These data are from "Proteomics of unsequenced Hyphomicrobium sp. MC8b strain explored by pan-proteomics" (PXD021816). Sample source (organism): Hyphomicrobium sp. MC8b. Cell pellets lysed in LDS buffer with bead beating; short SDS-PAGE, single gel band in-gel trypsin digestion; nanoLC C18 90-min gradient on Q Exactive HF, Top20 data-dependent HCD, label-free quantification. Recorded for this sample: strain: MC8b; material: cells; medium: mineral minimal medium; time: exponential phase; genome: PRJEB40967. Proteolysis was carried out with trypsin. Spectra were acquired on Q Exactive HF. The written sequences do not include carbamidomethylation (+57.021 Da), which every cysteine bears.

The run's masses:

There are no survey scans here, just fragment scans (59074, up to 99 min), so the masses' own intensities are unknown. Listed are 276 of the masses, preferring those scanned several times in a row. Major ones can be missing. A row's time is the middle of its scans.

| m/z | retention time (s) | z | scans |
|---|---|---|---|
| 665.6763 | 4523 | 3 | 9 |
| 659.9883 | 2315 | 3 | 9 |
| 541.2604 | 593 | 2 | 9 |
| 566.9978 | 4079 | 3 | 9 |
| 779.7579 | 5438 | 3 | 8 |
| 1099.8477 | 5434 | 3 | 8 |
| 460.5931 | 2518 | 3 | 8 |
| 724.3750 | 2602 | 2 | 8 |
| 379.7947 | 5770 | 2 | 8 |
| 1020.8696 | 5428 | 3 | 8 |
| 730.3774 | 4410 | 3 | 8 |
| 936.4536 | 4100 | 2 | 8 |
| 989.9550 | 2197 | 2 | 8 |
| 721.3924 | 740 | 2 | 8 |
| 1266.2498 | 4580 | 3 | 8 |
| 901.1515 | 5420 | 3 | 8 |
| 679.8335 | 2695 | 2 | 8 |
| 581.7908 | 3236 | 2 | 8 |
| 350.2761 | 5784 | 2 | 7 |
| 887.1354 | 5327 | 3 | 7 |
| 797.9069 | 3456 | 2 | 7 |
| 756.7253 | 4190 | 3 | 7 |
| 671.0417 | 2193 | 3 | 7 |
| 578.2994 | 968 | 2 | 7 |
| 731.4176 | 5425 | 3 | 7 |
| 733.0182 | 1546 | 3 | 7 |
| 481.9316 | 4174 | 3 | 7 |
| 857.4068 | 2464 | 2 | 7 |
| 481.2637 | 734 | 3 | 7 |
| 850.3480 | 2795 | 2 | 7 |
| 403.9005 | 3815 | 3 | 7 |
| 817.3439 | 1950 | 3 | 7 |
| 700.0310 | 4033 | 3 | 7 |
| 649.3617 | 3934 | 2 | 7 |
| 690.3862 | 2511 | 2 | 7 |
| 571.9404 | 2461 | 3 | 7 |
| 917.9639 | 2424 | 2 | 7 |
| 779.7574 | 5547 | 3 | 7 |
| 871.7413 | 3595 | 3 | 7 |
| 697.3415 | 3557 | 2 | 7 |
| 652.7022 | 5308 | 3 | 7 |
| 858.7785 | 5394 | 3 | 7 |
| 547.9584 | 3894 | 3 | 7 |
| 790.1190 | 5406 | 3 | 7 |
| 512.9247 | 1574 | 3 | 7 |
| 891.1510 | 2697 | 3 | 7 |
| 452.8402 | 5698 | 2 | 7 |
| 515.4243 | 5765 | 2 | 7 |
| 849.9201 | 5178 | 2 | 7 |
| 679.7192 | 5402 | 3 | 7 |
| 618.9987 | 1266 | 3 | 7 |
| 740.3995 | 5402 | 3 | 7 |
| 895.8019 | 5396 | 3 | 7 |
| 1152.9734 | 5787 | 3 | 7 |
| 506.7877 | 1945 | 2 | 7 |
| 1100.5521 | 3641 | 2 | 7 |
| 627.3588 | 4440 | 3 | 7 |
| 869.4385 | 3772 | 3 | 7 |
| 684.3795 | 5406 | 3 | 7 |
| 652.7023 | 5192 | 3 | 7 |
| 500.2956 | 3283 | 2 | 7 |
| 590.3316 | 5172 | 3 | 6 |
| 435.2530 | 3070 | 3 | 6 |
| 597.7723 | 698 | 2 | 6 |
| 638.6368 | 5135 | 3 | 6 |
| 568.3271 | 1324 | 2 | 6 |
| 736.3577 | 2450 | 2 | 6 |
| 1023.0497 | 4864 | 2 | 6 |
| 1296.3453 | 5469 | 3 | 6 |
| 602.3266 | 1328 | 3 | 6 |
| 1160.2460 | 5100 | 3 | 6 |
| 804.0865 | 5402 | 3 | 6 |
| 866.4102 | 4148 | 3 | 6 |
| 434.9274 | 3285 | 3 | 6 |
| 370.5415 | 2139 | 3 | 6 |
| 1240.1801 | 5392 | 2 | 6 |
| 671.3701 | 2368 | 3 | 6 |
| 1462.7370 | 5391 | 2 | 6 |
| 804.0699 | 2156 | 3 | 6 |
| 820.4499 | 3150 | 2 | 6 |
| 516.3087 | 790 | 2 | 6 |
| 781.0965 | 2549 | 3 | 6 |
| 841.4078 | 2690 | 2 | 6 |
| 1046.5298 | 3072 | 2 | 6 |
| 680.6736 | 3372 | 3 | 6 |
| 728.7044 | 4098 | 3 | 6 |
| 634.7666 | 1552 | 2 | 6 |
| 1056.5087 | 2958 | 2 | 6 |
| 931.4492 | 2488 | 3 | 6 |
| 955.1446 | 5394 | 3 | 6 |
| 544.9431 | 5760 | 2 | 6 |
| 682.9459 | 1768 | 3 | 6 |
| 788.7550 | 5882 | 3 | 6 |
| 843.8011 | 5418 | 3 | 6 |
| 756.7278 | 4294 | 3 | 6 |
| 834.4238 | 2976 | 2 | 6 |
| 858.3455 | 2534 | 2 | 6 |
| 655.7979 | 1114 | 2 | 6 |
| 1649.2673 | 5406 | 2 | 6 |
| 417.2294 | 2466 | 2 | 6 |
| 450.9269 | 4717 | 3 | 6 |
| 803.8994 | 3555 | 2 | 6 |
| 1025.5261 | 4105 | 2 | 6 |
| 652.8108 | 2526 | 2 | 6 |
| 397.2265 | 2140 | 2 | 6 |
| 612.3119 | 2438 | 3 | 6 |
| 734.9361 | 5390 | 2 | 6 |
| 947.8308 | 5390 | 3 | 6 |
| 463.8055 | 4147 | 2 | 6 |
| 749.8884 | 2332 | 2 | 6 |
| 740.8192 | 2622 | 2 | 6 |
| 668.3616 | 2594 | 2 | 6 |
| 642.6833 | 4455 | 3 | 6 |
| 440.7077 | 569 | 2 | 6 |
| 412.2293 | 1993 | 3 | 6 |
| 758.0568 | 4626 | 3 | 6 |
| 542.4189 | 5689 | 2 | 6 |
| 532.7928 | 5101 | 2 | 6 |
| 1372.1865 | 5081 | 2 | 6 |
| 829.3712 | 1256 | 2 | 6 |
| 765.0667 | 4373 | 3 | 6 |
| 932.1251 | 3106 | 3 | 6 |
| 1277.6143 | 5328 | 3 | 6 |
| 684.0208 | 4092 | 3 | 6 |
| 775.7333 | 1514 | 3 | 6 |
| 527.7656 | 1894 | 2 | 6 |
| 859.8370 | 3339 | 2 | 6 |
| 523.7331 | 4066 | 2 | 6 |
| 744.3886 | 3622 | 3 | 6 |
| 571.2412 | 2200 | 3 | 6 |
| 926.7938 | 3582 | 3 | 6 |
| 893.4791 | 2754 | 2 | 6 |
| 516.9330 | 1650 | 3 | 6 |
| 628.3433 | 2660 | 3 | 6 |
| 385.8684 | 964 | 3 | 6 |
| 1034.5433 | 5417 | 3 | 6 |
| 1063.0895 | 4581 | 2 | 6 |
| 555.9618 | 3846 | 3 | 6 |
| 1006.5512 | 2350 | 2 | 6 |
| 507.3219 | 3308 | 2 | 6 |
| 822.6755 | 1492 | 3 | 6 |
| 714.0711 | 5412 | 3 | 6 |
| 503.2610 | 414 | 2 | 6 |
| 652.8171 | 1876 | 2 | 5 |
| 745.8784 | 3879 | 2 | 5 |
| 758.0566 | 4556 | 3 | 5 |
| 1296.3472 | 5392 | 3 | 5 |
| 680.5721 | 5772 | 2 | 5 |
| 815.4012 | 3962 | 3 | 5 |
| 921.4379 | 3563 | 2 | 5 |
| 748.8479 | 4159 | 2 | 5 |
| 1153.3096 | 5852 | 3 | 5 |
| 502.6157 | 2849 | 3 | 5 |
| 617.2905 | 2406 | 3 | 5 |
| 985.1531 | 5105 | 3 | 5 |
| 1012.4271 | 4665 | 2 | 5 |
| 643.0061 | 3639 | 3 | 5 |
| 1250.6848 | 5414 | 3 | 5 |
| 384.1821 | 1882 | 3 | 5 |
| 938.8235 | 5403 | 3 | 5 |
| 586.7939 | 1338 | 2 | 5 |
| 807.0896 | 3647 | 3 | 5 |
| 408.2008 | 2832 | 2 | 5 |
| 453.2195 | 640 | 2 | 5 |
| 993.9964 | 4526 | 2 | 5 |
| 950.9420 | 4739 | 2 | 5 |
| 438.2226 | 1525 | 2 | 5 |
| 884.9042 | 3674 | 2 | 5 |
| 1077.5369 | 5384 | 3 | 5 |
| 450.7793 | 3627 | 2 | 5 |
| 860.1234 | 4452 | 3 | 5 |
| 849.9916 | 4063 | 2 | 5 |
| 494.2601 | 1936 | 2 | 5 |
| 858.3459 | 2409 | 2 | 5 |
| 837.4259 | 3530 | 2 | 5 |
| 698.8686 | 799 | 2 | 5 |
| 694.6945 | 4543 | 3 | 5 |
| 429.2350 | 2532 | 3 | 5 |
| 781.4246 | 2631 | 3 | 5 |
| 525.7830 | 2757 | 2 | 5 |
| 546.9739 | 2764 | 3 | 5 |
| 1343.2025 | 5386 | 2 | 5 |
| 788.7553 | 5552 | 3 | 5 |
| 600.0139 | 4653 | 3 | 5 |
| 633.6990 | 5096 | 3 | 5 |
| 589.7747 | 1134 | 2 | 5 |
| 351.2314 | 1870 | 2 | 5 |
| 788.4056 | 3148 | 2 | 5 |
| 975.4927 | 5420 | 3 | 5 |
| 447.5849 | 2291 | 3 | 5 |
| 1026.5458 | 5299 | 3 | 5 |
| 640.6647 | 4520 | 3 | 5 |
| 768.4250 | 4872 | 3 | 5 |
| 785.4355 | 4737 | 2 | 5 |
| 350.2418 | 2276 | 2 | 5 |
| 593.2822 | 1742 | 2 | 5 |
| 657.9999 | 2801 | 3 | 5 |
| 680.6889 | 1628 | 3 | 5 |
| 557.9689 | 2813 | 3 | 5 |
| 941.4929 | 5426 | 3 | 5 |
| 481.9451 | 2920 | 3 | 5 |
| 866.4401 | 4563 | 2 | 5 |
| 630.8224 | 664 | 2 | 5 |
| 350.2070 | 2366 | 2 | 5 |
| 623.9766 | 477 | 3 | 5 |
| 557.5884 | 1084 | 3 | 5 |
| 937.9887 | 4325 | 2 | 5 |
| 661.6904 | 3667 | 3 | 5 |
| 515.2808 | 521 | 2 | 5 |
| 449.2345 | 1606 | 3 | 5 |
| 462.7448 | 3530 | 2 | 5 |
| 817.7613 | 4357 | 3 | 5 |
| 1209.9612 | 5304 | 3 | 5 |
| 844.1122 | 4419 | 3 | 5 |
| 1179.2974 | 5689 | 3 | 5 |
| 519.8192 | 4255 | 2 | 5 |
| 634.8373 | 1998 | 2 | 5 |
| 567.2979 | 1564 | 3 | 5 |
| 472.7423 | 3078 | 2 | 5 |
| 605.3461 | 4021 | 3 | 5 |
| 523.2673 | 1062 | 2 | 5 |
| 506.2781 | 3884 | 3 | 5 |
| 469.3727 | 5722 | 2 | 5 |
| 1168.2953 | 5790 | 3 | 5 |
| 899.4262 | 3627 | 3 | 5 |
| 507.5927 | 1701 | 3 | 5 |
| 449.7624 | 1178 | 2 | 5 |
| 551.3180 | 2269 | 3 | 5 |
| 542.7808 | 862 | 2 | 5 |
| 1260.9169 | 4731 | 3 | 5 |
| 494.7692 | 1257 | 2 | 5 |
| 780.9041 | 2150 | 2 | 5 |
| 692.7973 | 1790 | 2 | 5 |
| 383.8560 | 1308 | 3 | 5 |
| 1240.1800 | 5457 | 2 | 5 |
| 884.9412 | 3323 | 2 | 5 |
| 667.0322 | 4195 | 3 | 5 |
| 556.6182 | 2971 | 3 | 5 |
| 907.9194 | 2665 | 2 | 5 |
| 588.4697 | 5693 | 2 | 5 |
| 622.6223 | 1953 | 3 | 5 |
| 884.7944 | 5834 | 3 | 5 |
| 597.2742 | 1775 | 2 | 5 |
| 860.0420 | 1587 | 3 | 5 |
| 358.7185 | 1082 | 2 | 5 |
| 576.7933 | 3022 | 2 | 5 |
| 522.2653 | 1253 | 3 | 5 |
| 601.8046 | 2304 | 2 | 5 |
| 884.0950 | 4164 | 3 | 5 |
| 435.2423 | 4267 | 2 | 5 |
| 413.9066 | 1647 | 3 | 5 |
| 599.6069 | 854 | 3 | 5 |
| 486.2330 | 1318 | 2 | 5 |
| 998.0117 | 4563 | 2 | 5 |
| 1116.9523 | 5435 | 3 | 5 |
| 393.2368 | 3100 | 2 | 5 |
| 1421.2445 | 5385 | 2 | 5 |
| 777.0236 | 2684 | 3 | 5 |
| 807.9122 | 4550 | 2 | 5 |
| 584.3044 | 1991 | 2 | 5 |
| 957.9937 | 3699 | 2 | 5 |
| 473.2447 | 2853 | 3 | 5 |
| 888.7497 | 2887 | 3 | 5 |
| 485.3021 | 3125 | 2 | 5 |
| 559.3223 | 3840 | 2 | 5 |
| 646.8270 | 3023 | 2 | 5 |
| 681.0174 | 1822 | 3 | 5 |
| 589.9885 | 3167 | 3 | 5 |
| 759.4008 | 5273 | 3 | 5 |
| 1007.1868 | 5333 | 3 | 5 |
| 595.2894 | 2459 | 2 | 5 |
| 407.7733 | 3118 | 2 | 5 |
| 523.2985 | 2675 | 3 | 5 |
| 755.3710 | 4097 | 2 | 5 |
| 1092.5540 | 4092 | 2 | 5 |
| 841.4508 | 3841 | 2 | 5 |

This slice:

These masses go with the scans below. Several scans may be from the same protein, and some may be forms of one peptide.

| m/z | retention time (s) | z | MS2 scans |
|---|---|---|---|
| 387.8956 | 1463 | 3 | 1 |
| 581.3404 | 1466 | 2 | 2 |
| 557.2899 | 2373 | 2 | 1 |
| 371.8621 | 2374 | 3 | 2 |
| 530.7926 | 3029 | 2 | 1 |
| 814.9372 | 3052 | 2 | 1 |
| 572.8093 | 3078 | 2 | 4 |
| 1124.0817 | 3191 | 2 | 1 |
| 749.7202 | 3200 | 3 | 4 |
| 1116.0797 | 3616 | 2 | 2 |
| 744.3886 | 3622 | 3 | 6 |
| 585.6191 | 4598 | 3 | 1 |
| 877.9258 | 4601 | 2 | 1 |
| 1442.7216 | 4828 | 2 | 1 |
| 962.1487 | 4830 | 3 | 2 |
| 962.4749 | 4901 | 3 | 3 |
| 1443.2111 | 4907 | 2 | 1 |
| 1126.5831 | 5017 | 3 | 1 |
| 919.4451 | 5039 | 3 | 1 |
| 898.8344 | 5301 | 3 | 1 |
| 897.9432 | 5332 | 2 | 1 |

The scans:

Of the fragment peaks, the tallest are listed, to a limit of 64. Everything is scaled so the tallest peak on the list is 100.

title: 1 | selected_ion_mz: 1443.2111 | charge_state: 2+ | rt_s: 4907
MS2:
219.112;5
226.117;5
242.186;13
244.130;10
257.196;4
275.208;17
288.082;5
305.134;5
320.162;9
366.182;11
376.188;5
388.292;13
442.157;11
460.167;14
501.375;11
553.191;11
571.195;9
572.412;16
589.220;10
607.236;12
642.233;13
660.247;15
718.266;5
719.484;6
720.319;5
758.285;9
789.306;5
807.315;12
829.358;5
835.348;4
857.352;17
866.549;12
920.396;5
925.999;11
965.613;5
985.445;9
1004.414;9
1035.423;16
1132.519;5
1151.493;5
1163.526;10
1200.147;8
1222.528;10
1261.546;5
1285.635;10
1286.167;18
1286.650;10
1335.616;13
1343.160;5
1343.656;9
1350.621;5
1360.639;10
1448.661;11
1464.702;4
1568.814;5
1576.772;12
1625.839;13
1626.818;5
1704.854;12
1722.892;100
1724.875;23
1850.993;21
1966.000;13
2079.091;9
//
Fragment matches: 275.208 [y2], 388.292 [y3], 501.375 [y4], 572.412 [y5], 719.484 [y6], 866.549 [y7], 965.613 [y8], 1568.814 [y13], 1625.839 [y14], 1722.892 [y15], 1850.993 [y16], 925.999 [y16 2+], 1966.000 [y17], 2079.091 [y18], 1285.635 [y23 2+], 1343.160 [y24 2+], 660.247 [b7], 807.315 [b8], 920.396 [b9], 1035.423 [b10], 1163.526 [b11], 257.196 [y2-H2O], 571.195 [b6-H2O], 642.233 [b7-H2O], 789.306 [b8-H2O], 219.112 [internal AF], 242.186 [internal LK], 244.130 [internal DK], 288.082 [internal N[Deamidated]GD], 320.162 [internal TAF], 366.182 [internal FFA], 376.188 [internal FLD], 1343.656 [y24 2+ 13C]
Ranking:
* AEN[Deamidated]GDTAFLDKPGSEEEEVFFALLKK: 95%
From: Adenosylhomocysteinase (ahcY, A0A1I7MV39, Hyphomicrobium facile)

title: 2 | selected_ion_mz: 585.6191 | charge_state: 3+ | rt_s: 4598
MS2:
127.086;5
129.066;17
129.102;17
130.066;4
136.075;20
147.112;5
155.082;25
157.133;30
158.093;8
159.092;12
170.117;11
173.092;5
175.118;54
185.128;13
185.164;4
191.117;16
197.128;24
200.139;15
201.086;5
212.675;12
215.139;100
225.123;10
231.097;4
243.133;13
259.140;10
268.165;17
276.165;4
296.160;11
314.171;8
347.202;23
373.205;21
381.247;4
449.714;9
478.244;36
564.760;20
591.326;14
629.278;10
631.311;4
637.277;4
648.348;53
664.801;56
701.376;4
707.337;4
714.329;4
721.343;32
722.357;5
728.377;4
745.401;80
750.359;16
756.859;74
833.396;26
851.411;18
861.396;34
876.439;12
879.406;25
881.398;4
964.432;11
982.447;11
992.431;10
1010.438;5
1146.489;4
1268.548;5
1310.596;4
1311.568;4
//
Fragment matches: 175.118 [y1], 276.165 [y2], 347.202 [y3], 478.244 [y4], 591.326 [y5], 648.348 [y6], 745.401 [y7], 373.205 [y7 2+], 876.439 [y8], 564.760 [y10 2+], 629.278 [y11 2+], 664.801 [y12 2+], 721.343 [y13 2+], 756.859 [y14 2+], 243.133 [b2], 314.171 [b3], 728.377 [b7], 879.406 [b8], 1010.438 [b9], 158.093 [y1-NH3], 259.140 [y2-NH3], 1310.596 [y12-H2O], 1311.568 [y12-NH3], 225.123 [b2-H2O], 296.160 [b3-H2O], 861.396 [b8-H2O], 992.431 [b9-H2O], 215.139 [a2], 851.411 [a8], 982.447 [a9], 127.086 [internal PG-CO], 155.082 [internal PG], 157.133 [internal IA-CO], 173.092 [internal AT], 185.128 [internal IA], 201.086 [internal AE], 231.097 [internal ET], 268.165 [internal PGL]
Ranking:
* EIAIAETEMPGLMATR + a sodium ion in place of a proton (+21.982 Da) (site open): 90%
From: Adenosylhomocysteinase (ahcY, A0A1I7MV39, Hyphomicrobium facile)

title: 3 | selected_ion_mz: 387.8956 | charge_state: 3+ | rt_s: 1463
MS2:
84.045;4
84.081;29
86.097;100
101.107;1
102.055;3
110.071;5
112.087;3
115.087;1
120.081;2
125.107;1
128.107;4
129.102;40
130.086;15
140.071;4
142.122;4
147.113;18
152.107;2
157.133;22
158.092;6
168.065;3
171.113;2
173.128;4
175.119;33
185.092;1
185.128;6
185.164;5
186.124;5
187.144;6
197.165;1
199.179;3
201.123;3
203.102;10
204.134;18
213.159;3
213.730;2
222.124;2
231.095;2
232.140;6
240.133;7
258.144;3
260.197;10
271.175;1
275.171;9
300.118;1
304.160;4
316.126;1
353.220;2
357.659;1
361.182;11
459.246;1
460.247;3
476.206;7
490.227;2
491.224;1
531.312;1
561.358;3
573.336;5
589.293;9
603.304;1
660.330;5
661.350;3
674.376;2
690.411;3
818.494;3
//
Fragment matches: 147.113 [y1], 260.197 [y2], 187.144 [y3 2+], 561.358 [y5], 690.411 [y6], 818.494 [y7], 129.102 [y1-H2O], 130.086 [y1-NH3], 84.045 [E-H2O immonium], 84.081 [K-NH3 immonium], 86.097 [L/I immonium], 101.107 [K immonium], 102.055 [E immonium]
Ranking:
* LTEKETSILK: 99%
From: DNA-binding response regulator, OmpR family, contains REC and winged-helix (WHTH) domain (SAMN04488557_3297, A0A1I7NSX6, Hyphomicrobium facile)

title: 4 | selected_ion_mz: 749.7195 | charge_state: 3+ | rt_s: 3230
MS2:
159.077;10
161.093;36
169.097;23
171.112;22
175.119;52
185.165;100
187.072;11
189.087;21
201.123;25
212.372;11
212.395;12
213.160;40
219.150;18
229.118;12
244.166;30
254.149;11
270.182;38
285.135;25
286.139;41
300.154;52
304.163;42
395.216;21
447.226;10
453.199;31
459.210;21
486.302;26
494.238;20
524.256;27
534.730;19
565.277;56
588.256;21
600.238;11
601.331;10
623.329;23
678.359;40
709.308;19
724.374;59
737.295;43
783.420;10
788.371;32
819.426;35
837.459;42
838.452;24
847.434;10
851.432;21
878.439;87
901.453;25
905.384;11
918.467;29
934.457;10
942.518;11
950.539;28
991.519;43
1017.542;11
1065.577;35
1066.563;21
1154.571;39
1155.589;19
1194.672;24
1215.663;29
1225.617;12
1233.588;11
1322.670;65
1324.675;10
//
Fragment matches: nothing assigned
Ranking: not identified

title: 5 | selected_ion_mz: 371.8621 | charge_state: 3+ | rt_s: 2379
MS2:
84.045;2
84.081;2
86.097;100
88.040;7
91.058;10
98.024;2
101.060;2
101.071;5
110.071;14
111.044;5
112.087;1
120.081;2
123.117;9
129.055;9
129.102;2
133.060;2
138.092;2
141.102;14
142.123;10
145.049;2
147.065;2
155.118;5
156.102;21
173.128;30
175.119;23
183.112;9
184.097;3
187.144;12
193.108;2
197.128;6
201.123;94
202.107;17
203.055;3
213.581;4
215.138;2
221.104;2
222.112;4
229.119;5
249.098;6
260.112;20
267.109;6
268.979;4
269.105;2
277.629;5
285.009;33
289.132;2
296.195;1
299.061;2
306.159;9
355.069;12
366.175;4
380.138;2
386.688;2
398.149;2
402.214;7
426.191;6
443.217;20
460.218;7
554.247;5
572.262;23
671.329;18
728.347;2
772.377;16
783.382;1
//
Fragment matches: nothing assigned
Ranking: no confident match

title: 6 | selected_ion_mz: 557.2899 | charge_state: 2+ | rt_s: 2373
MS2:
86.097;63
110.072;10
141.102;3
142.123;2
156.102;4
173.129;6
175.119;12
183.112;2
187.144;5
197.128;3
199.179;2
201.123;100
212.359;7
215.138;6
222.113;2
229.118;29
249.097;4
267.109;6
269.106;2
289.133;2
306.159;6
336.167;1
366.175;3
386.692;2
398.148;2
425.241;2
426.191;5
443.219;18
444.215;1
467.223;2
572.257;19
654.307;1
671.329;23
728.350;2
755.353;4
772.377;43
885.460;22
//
Fragment matches: nothing assigned
Ranking: no reliable match

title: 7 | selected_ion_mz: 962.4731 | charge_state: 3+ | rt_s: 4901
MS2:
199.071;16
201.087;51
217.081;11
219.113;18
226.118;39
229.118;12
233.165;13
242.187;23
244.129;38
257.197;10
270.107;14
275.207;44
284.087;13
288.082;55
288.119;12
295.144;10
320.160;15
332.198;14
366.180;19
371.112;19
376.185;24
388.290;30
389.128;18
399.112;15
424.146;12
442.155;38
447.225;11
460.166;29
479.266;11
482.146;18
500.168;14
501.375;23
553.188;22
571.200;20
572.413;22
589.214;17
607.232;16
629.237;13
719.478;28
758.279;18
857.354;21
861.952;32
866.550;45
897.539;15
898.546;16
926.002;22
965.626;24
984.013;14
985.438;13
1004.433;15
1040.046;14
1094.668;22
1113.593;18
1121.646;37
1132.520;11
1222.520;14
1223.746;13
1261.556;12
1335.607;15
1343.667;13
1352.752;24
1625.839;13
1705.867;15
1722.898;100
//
The same neutral mass as scan 1, in a different charge state and at about the same time. The peaks in common include scan 1's y4, y5, y6, y7, y8, y14, y15 and y16 2+.
Fragment matches: 275.207 [y2], 388.290 [y3], 501.375 [y4], 572.413 [y5], 719.478 [y6], 866.550 [y7], 965.626 [y8], 1094.668 [y9], 1352.752 [y11], 1625.839 [y14], 1722.898 [y15], 861.952 [y15 2+], 926.002 [y16 2+], 1040.046 [y18 2+], 1113.593 [y19 2+], 201.087 [b2], 589.214 [b6], 257.197 [y2-H2O], 1705.867 [y15-NH3], 571.200 [b6-H2O], 288.119 [a3], 199.071 [internal DT-H2O], 217.081 [internal DT], 219.113 [internal AF], 229.118 [internal LD], 242.187 [internal LK], 244.129 [internal DK], 288.082 [internal N[Deamidated]GD], 295.144 [internal FF], 320.160 [internal TAF], 332.198 [internal AFL], 366.180 [internal FFA], 376.185 [internal FLD], 389.128 [internal N[Deamidated]GDT], 447.225 [internal AFLD], 479.266 [internal FFAL], 629.237 [internal PGSEEE]
Ranking:
* AEN[Deamidated]GDTAFLDKPGSEEEEVFFALLKK: 95%
From: Adenosylhomocysteinase (ahcY, A0A1I7MV39, Hyphomicrobium facile)

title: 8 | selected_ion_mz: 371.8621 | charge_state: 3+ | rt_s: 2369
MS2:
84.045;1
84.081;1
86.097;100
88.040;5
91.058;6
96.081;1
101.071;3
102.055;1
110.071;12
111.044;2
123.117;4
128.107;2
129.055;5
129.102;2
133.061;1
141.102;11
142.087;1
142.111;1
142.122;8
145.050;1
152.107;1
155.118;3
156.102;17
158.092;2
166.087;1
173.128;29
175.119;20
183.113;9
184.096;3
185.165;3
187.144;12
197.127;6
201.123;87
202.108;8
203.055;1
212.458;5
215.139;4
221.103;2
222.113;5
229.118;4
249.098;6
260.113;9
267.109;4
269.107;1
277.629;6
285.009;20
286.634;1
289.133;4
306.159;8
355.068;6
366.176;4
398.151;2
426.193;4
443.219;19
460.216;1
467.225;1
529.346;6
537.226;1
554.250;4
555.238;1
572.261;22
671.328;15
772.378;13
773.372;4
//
Fragment matches: nothing assigned
Ranking: unidentified

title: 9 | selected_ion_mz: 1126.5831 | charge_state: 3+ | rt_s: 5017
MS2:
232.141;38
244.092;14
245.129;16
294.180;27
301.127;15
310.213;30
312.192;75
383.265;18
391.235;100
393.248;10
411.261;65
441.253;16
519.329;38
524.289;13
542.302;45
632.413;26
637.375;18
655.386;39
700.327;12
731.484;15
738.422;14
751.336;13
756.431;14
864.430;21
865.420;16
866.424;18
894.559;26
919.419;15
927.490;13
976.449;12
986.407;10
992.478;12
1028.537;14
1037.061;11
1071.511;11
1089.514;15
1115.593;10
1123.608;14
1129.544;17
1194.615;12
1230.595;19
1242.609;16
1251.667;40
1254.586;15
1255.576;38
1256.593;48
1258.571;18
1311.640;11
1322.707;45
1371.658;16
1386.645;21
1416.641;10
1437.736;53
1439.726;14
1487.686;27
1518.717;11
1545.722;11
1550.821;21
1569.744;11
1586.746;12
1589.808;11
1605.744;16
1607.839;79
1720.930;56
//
Fragment matches: 294.180 [y2], 391.235 [y3], 519.329 [y4], 632.413 [y5], 731.484 [y6], 894.559 [y7], 1123.608 [y9], 1251.667 [y11], 1322.707 [y12], 1437.736 [y13], 1550.821 [y14], 1607.839 [y15], 1720.930 [y16], 1311.640 [y25 2+], 312.192 [b3], 411.261 [b4], 542.302 [b5], 655.386 [b6], 756.431 [b7], 927.490 [b9], 1028.537 [b10], 1115.593 [b11], 1230.595 [b12], 1416.641 [b14], 1589.808 [y15-H2O], 393.248 [b4-H2O], 524.289 [b5-H2O], 637.375 [b6-H2O], 738.422 [b7-H2O], 383.265 [a4], 244.092 [internal DQ], 245.129 [internal ML], 310.213 [internal PIV], 441.253 [internal PIVM]
Ranking:
* TPIVMLTGNTSDADQILGLDAGANDYVLKPFK: 99%
From: DNA-binding response regulator, OmpR family, contains REC and winged-helix (WHTH) domain (SAMN04488557_3297, A0A1I7NSX6, Hyphomicrobium facile)

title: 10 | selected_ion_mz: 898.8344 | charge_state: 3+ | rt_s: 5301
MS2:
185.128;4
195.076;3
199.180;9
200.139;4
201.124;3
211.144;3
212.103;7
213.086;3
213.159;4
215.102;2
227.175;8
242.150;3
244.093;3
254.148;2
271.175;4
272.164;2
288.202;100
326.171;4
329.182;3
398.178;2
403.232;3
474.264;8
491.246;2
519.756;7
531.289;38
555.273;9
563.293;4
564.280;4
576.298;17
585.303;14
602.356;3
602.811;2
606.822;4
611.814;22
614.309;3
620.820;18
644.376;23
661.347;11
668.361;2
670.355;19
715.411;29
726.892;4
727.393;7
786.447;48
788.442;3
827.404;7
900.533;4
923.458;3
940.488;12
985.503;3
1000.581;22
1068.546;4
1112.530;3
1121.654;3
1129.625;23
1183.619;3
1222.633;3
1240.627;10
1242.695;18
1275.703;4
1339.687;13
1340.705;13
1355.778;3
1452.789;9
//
Fragment matches: 288.202 [y2], 403.232 [y3], 474.264 [y4], 531.289 [y5], 644.376 [y6], 715.411 [y7], 786.447 [y8], 1000.581 [y10], 1129.625 [y11], 1242.695 [y12], 1355.778 [y13], 185.128 [b2], 242.150 [b3], 329.182 [b4], 827.404 [b8], 940.488 [b9], 1068.546 [b10], 585.303 [b11 2+], 1240.627 [b12], 620.820 [b12 2+], 1339.687 [b13], 670.355 [b13 2+], 1452.789 [b14], 726.892 [b14 2+], 271.175 [y2-NH3], 576.298 [b11-H2O 2+], 1222.633 [b12-H2O], 611.814 [b12-H2O 2+], 1275.703 [b13-CH4SO], 661.347 [b13-H2O 2+], 199.180 [internal LI-CO], 201.124 [internal SL], 213.159 [internal VL], 227.175 [internal LI], 244.093 [internal GAD], 727.393 [b14 2+ 13C]
Ranking:
* IAGSLHM[Oxidation]TIQTAVLIETLAALGADIR: 99%
From: Adenosylhomocysteinase (ahcY, A0A1I7MV39, Hyphomicrobium facile)

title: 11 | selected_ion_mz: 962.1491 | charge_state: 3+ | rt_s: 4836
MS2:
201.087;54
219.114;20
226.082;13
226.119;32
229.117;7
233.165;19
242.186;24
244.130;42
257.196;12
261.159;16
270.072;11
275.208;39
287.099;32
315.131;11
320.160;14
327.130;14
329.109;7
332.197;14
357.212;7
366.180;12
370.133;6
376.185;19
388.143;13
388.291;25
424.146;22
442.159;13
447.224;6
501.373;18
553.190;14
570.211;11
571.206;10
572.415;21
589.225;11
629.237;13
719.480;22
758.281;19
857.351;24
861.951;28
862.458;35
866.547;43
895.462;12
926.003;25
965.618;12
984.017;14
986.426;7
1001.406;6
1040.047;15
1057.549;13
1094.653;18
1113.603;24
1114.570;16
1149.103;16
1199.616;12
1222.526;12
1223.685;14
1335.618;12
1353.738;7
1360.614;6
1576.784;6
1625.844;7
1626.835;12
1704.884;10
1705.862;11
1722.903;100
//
Against scan 7, the neutral mass is about 0.97 Da lighter. The peaks in common include that scan's y8, y9, y14, y15, y15 2+, y16 2+, y18 2+ and y19 2+.
Fragment matches: 275.208 [y2], 388.291 [y3], 501.373 [y4], 572.415 [y5], 719.480 [y6], 866.547 [y7], 965.618 [y8], 1094.653 [y9], 1223.685 [y10], 1625.844 [y14], 1722.903 [y15], 861.951 [y15 2+], 926.003 [y16 2+], 1040.047 [y18 2+], 1113.603 [y19 2+], 1149.103 [y20 2+], 1199.616 [y21 2+], 201.087 [b2], 315.131 [b3], 257.196 [y2-H2O], 1704.884 [y15-H2O], 1705.862 [y15-NH3], 570.211 [b6-H2O], 571.206 [b6-NH3], 219.114 [internal AF], 229.117 [internal LD], 233.165 [internal FL-CO], 242.186 [internal LK], 244.130 [internal DK], 261.159 [internal FL], 287.099 [internal NGD], 320.160 [internal TAF], 332.197 [internal AFL], 357.212 [internal LDK], 366.180 [internal FFA], 376.185 [internal FLD], 388.143 [internal NGDT], 447.224 [internal AFLD], 629.237 [internal PGSEEE], 862.458 [y15 2+ 13C], 1626.835 [y14 13C]
Ranking:
* AENGDTAFLDKPGSEEEEVFFALLKK: 99%
From: Adenosylhomocysteinase (ahcY, A0A1I7MV39, Hyphomicrobium facile)

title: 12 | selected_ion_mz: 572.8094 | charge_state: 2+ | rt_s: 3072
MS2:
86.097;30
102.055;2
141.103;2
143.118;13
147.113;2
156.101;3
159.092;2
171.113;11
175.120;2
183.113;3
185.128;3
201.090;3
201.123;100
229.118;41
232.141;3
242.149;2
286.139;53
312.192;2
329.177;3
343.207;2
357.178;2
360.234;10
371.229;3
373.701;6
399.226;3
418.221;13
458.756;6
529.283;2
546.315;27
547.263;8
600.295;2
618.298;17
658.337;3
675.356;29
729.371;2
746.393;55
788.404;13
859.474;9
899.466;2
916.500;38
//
Fragment matches: nothing assigned
Ranking: unknown

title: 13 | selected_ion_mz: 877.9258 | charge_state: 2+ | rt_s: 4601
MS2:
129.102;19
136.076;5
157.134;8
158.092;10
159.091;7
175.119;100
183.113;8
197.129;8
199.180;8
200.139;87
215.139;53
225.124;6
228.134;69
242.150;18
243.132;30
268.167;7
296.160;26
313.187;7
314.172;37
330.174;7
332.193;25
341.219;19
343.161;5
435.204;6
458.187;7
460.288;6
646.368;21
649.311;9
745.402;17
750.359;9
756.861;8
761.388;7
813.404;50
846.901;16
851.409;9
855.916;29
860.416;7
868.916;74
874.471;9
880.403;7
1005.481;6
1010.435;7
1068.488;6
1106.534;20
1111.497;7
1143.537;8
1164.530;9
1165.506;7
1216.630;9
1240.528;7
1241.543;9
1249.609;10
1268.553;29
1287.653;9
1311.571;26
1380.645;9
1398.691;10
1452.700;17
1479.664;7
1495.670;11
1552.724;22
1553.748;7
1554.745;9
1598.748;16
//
Same neutral mass as scan 2, in a different charge state and at about the same time. A modification may sit on another residue here, which would move the fragments between the two sites. Recurring here: scan 2's b2, b3, b9, y1, y7 and y14 2+.
Fragment matches: 175.119 [y1], 745.402 [y7], 1005.481 [y9], 1106.534 [y10], 756.861 [y14 2+], 813.404 [y15 2+], 243.132 [b2], 314.172 [b3], 649.311 [b6], 750.359 [b7], 1010.435 [b9], 1164.530 [b11], 1479.664 [b14], 158.092 [y1-NH3], 330.174 [y3-NH3], 1240.528 [y11-NH3], 1311.571 [y12-NH3], 1495.670 [y14-NH3], 225.124 [b2-H2O], 296.160 [b3-H2O], 215.139 [a2], 868.916 [precursor-H2O 2+], 268.167 [internal PGL]
Ranking:
* EIAIAETEMPGLMATR + a sodium ion in place of a proton (+21.982 Da) (site open): 90%
From: Adenosylhomocysteinase (ahcY, A0A1I7MV39, Hyphomicrobium facile)

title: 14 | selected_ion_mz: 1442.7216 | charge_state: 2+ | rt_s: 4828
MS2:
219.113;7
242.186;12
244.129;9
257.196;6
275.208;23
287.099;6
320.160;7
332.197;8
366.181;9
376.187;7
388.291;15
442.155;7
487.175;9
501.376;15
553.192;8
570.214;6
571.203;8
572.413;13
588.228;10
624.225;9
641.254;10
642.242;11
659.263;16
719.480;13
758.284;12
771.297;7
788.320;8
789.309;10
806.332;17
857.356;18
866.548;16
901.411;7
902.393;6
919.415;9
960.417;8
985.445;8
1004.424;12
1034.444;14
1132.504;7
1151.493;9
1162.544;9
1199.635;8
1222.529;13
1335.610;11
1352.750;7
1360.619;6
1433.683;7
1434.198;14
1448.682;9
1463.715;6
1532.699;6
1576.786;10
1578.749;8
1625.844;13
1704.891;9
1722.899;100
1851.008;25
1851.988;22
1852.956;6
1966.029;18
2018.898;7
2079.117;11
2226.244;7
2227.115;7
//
Same neutral mass as scan 11, at another charge and at about the same time. Recurring here: scan 11's y3, y4, y5, y6, y7, y14, y15 and y21 2+.
Fragment matches: 275.208 [y2], 388.291 [y3], 501.376 [y4], 572.413 [y5], 719.480 [y6], 866.548 [y7], 1352.750 [y11], 1625.844 [y14], 1722.899 [y15], 1851.008 [y16], 1966.029 [y17], 2079.117 [y18], 1199.635 [y21 2+], 487.175 [b5], 588.228 [b6], 659.263 [b7], 806.332 [b8], 919.415 [b9], 1034.444 [b10], 1162.544 [b11], 1532.699 [b15], 960.417 [b18 2+], 2018.898 [b19], 257.196 [y2-H2O], 1704.891 [y15-H2O], 570.214 [b6-H2O], 571.203 [b6-NH3], 641.254 [b7-H2O], 642.242 [b7-NH3], 788.320 [b8-H2O], 789.309 [b8-NH3], 901.411 [b9-H2O], 902.393 [b9-NH3], 1434.198 [precursor-NH3 2+], 219.113 [internal AF], 242.186 [internal LK], 244.129 [internal DK], 287.099 [internal NGD], 320.160 [internal TAF], 332.197 [internal AFL], 366.181 [internal FFA], 376.187 [internal FLD]
Ranking:
* AENGDTAFLDKPGSEEEEVFFALLKK: 99%
From: Adenosylhomocysteinase (ahcY, A0A1I7MV39, Hyphomicrobium facile)

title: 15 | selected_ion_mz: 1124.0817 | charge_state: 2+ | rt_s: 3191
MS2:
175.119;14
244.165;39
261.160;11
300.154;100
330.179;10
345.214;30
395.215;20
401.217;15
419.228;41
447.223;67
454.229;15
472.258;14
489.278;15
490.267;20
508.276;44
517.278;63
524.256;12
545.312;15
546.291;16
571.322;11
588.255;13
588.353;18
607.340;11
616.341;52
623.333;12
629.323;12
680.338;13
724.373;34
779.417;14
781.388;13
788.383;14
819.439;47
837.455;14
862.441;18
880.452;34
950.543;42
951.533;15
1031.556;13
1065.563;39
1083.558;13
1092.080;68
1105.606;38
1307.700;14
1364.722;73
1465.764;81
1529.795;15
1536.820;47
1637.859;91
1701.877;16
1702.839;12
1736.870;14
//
Fragment matches: nothing assigned
Ranking: no confident match

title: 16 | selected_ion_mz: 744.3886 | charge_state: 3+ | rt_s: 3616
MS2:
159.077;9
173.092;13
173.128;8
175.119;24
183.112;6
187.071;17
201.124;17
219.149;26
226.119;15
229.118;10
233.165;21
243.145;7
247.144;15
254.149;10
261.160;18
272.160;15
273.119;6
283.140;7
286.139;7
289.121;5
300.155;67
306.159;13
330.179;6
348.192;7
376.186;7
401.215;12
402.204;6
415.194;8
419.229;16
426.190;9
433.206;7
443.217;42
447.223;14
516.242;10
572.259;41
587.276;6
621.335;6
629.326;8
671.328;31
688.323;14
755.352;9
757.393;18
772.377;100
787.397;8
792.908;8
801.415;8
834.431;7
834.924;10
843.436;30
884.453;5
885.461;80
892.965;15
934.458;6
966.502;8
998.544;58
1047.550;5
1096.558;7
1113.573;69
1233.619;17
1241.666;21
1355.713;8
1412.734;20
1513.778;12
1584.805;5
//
Fragment matches: nothing assigned
Ranking: no peptide assigned

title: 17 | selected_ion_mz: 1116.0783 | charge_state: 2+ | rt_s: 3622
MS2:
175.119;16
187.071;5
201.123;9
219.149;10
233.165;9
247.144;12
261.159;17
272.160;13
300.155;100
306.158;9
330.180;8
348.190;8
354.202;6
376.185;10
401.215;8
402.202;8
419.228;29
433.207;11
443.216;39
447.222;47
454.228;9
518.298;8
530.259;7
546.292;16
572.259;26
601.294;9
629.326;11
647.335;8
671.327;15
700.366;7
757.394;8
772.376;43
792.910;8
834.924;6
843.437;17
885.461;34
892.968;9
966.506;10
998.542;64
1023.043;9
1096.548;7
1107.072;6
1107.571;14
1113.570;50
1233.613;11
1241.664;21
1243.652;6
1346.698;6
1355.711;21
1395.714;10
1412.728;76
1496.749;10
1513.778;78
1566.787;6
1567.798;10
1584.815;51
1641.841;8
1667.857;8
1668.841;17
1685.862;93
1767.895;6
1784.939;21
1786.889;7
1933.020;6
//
Fragment matches: nothing assigned
Ranking: not identified

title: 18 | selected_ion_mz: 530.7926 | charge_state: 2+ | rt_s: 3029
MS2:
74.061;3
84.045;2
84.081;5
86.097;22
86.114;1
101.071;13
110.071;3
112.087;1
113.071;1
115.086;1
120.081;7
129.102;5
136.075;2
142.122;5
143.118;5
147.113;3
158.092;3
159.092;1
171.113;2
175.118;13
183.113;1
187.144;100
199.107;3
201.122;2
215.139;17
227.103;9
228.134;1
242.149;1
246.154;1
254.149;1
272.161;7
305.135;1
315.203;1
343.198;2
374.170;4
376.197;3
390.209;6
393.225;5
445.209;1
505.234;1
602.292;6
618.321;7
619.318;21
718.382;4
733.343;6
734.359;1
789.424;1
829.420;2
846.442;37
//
Fragment matches: nothing assigned
Ranking: unknown

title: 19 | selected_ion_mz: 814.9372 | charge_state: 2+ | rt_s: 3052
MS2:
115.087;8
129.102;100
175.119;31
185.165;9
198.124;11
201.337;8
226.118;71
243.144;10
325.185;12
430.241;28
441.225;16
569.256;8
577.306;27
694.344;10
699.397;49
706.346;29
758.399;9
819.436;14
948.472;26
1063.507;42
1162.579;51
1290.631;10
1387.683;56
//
Fragment matches: 175.119 [y1], 430.241 [y4], 577.306 [y5], 706.346 [y6], 819.436 [y7], 948.472 [y8], 1063.507 [y9], 1162.579 [y10], 1290.631 [y11], 1387.683 [y12], 694.344 [y12 2+], 758.399 [y13 2+], 198.124 [internal PQ-CO], 226.118 [internal PQ], 325.185 [internal PQV], 569.256 [internal PQVDE]
Ranking:
* IKPQVDEIEFPTGR: 99%
From: a variant or close relative of Adenosylhomocysteinase (ahcY, A0A1I7MV39, Hyphomicrobium facile)

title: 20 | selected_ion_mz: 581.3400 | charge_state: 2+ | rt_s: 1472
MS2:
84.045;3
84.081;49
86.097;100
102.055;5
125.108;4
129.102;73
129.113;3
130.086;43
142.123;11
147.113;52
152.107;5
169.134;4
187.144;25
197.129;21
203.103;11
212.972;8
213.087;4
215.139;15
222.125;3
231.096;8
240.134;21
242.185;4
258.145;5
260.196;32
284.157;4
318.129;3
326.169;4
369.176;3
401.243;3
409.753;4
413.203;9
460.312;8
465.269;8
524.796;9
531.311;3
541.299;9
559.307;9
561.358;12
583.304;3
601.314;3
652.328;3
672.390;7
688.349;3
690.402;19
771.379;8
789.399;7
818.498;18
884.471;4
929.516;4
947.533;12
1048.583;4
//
The same neutral mass as scan 3, in a different charge state and at about the same time. Shared peaks include that scan's y1, y2, y5, y6 and y7.
Fragment matches: 147.113 [y1], 260.196 [y2], 460.312 [y4], 561.358 [y5], 690.402 [y6], 818.498 [y7], 409.753 [y7 2+], 947.533 [y8], 1048.583 [y9], 524.796 [y9 2+], 215.139 [b2], 601.314 [b5], 789.399 [b7], 129.102 [y1-H2O], 130.086 [y1-NH3], 242.185 [y2-H2O], 672.390 [y6-H2O], 401.243 [y7-NH3 2+], 465.269 [y8-H2O 2+], 197.129 [b2-H2O], 326.169 [b3-H2O], 583.304 [b5-H2O], 771.379 [b7-H2O], 884.471 [b8-H2O], 187.144 [a2], 203.103 [internal TE-CO], 213.087 [internal TE-H2O], 231.096 [internal TE], 240.134 [internal EK-H2O], 258.145 [internal EK], 318.129 [internal ETS], 84.045 [E-H2O immonium], 84.081 [K-NH3 immonium], 86.097 [L/I immonium], 102.055 [E immonium]
Ranking:
* LTEKETSILK: 99%
From: DNA-binding response regulator, OmpR family, contains REC and winged-helix (WHTH) domain (SAMN04488557_3297, A0A1I7NSX6, Hyphomicrobium facile)

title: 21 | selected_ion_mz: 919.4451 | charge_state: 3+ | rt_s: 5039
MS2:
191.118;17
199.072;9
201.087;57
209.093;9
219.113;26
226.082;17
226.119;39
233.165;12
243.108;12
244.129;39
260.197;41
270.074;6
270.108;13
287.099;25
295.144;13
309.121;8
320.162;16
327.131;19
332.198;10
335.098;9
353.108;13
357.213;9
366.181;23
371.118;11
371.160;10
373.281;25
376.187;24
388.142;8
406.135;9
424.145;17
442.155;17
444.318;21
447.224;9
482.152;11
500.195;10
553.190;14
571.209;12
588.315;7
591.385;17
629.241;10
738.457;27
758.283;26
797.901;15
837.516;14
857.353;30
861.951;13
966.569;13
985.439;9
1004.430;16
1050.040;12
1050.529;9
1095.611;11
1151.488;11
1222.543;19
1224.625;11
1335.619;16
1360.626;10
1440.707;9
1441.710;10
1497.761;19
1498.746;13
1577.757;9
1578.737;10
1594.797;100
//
Against scan 11, this peptide measures about 128.11 Da lighter. Recurring here: that scan's b2. Shifted by that mass, divided by the ion's charge: that scan's y8 to 837.516 (y7 here), y14 to 1497.761 (y13 here), y15 to 1594.797 (y14 here), y15 2+ to 797.901 (y14 2+ here), y16 2+ to 861.951 (y15 2+ here).
Fragment matches: 260.197 [y2], 373.281 [y3], 444.318 [y4], 591.385 [y5], 738.457 [y6], 837.516 [y7], 966.569 [y8], 1095.611 [y9], 1440.707 [y12], 1497.761 [y13], 1594.797 [y14], 797.901 [y14 2+], 861.951 [y15 2+], 201.087 [b2], 1577.757 [y14-NH3], 287.099 [internal NGD], 320.162 [internal TAF], 332.198 [internal AFL], 357.213 [internal LDK], 366.181 [internal FFA], 376.187 [internal FLD], 447.224 [internal AFLD], 500.195 [internal PGSEE], 629.241 [internal PGSEEE], 1441.710 [y12 13C]
Ranking:
* AENGDTAFLDKPGSEEEEVFFALLK: 99%
From: Adenosylhomocysteinase (ahcY, A0A1I7MV39, Hyphomicrobium facile)

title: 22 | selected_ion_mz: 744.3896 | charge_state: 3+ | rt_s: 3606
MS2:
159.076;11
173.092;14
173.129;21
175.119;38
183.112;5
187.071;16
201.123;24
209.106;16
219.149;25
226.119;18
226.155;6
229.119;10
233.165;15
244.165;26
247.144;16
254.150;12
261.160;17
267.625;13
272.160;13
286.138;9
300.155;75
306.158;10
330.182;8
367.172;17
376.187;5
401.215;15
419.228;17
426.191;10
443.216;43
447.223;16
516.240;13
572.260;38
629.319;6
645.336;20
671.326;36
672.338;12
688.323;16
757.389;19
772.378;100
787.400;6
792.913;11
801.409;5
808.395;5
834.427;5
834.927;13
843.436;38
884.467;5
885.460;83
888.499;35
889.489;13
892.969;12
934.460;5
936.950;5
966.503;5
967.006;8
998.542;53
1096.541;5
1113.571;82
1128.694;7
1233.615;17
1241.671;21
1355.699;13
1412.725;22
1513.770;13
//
Fragment matches: nothing assigned
Ranking: no reliable match

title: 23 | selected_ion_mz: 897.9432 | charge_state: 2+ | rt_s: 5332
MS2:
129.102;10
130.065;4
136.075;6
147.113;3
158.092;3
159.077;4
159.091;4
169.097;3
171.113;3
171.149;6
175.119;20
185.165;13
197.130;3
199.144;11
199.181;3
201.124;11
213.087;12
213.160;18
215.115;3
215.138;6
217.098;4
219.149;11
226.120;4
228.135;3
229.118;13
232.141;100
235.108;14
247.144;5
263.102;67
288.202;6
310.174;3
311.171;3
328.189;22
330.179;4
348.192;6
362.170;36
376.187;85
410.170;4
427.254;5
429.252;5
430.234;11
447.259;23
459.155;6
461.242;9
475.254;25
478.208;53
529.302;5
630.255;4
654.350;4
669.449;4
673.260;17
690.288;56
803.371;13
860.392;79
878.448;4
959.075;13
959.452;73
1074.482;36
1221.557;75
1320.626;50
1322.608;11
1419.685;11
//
Fragment matches: 175.119 [y1], 232.141 [y2], 478.208 [y4], 690.288 [y6], 803.371 [y7], 860.392 [y8], 1074.482 [y10], 1221.557 [y11], 1320.626 [y12], 1419.685 [y13], 263.102 [b2], 376.187 [b3], 475.254 [b4], 158.092 [y1-NH3], 215.115 [y2-NH3], 673.260 [y6-NH3], 235.108 [a2], 348.192 [a3], 447.259 [a4], 171.113 [internal GL], 171.149 [internal VV-CO], 185.165 [internal LV-CO], 199.144 [internal VV], 201.124 [internal DL-CO], 213.087 [internal PD], 213.160 [internal LV], 219.149 [internal VF-CO], 229.118 [internal DL], 247.144 [internal VF], 328.189 [internal DLV], 362.170 [internal VFD], 427.254 [internal DLVV], 459.155 [internal PDMD], 461.242 [internal VVFD]
Ranking:
* FDLVVFDVGLPDMDGR: 99%
From: DNA-binding response regulator, OmpR family, contains REC and winged-helix (WHTH) domain (SAMN04488557_3297, A0A1I7NSX6, Hyphomicrobium facile)

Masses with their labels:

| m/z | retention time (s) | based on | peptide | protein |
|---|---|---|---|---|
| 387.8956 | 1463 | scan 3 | LTEKETSILK | DNA-binding response regulator, OmpR family, contains REC and winged-helix (WHTH) domain (A0A1I7NSX6) |
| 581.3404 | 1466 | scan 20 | LTEKETSILK | DNA-binding response regulator, OmpR family, contains REC and winged-helix (WHTH) domain (A0A1I7NSX6) |
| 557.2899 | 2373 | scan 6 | not assigned | - |
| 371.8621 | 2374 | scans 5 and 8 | not assigned | - |
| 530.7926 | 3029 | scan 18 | not assigned | - |
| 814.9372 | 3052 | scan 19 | IKPQVDEIEFPTGR | a variant or close relative of ahcY |
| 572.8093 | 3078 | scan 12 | not assigned | - |
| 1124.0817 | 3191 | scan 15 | not assigned | - |
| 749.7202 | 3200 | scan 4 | not assigned | - |
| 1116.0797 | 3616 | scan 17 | not assigned | - |
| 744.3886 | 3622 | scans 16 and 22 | not assigned | - |
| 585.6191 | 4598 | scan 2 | EIAIAETEMPGLMATR plus a sodium ion in place of a proton (+21.982 Da), site not determined | ahcY |
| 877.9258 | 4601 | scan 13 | EIAIAETEMPGLMATR with a sodium ion in place of a proton (+21.982 Da) (unlocalised) | ahcY |
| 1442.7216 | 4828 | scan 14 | AENGDTAFLDKPGSEEEEVFFALLKK | ahcY |
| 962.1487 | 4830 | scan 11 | AENGDTAFLDKPGSEEEEVFFALLKK | ahcY |
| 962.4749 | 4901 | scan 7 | AEN[Deamidated]GDTAFLDKPGSEEEEVFFALLKK | ahcY |
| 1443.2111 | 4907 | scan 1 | AEN[Deamidated]GDTAFLDKPGSEEEEVFFALLKK | ahcY |
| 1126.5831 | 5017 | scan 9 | TPIVMLTGNTSDADQILGLDAGANDYVLKPFK | DNA-binding response regulator, OmpR family, contains REC and winged-helix (WHTH) domain (A0A1I7NSX6) |
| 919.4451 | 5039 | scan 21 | AENGDTAFLDKPGSEEEEVFFALLK | ahcY |
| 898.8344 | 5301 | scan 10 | IAGSLHM[Oxidation]TIQTAVLIETLAALGADIR | ahcY |
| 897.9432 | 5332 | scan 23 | FDLVVFDVGLPDMDGR | DNA-binding response regulator, OmpR family, contains REC and winged-helix (WHTH) domain (A0A1I7NSX6) |

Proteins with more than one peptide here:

- Scans 1, 2, 7, 10, 11, 13, 14, 19 and 21: 5 peptides of Adenosylhomocysteinase (ahcY, A0A1I7MV39, Hyphomicrobium facile) or of its close relatives.
- Scans 3, 9, 20 and 23: 3 peptides of DNA-binding response regulator, OmpR family, contains REC and winged-helix (WHTH) domain (SAMN04488557_3297, A0A1I7NSX6, Hyphomicrobium facile). These scans cover residues 50-65, 78-109 and 156-165 of its 228 residues.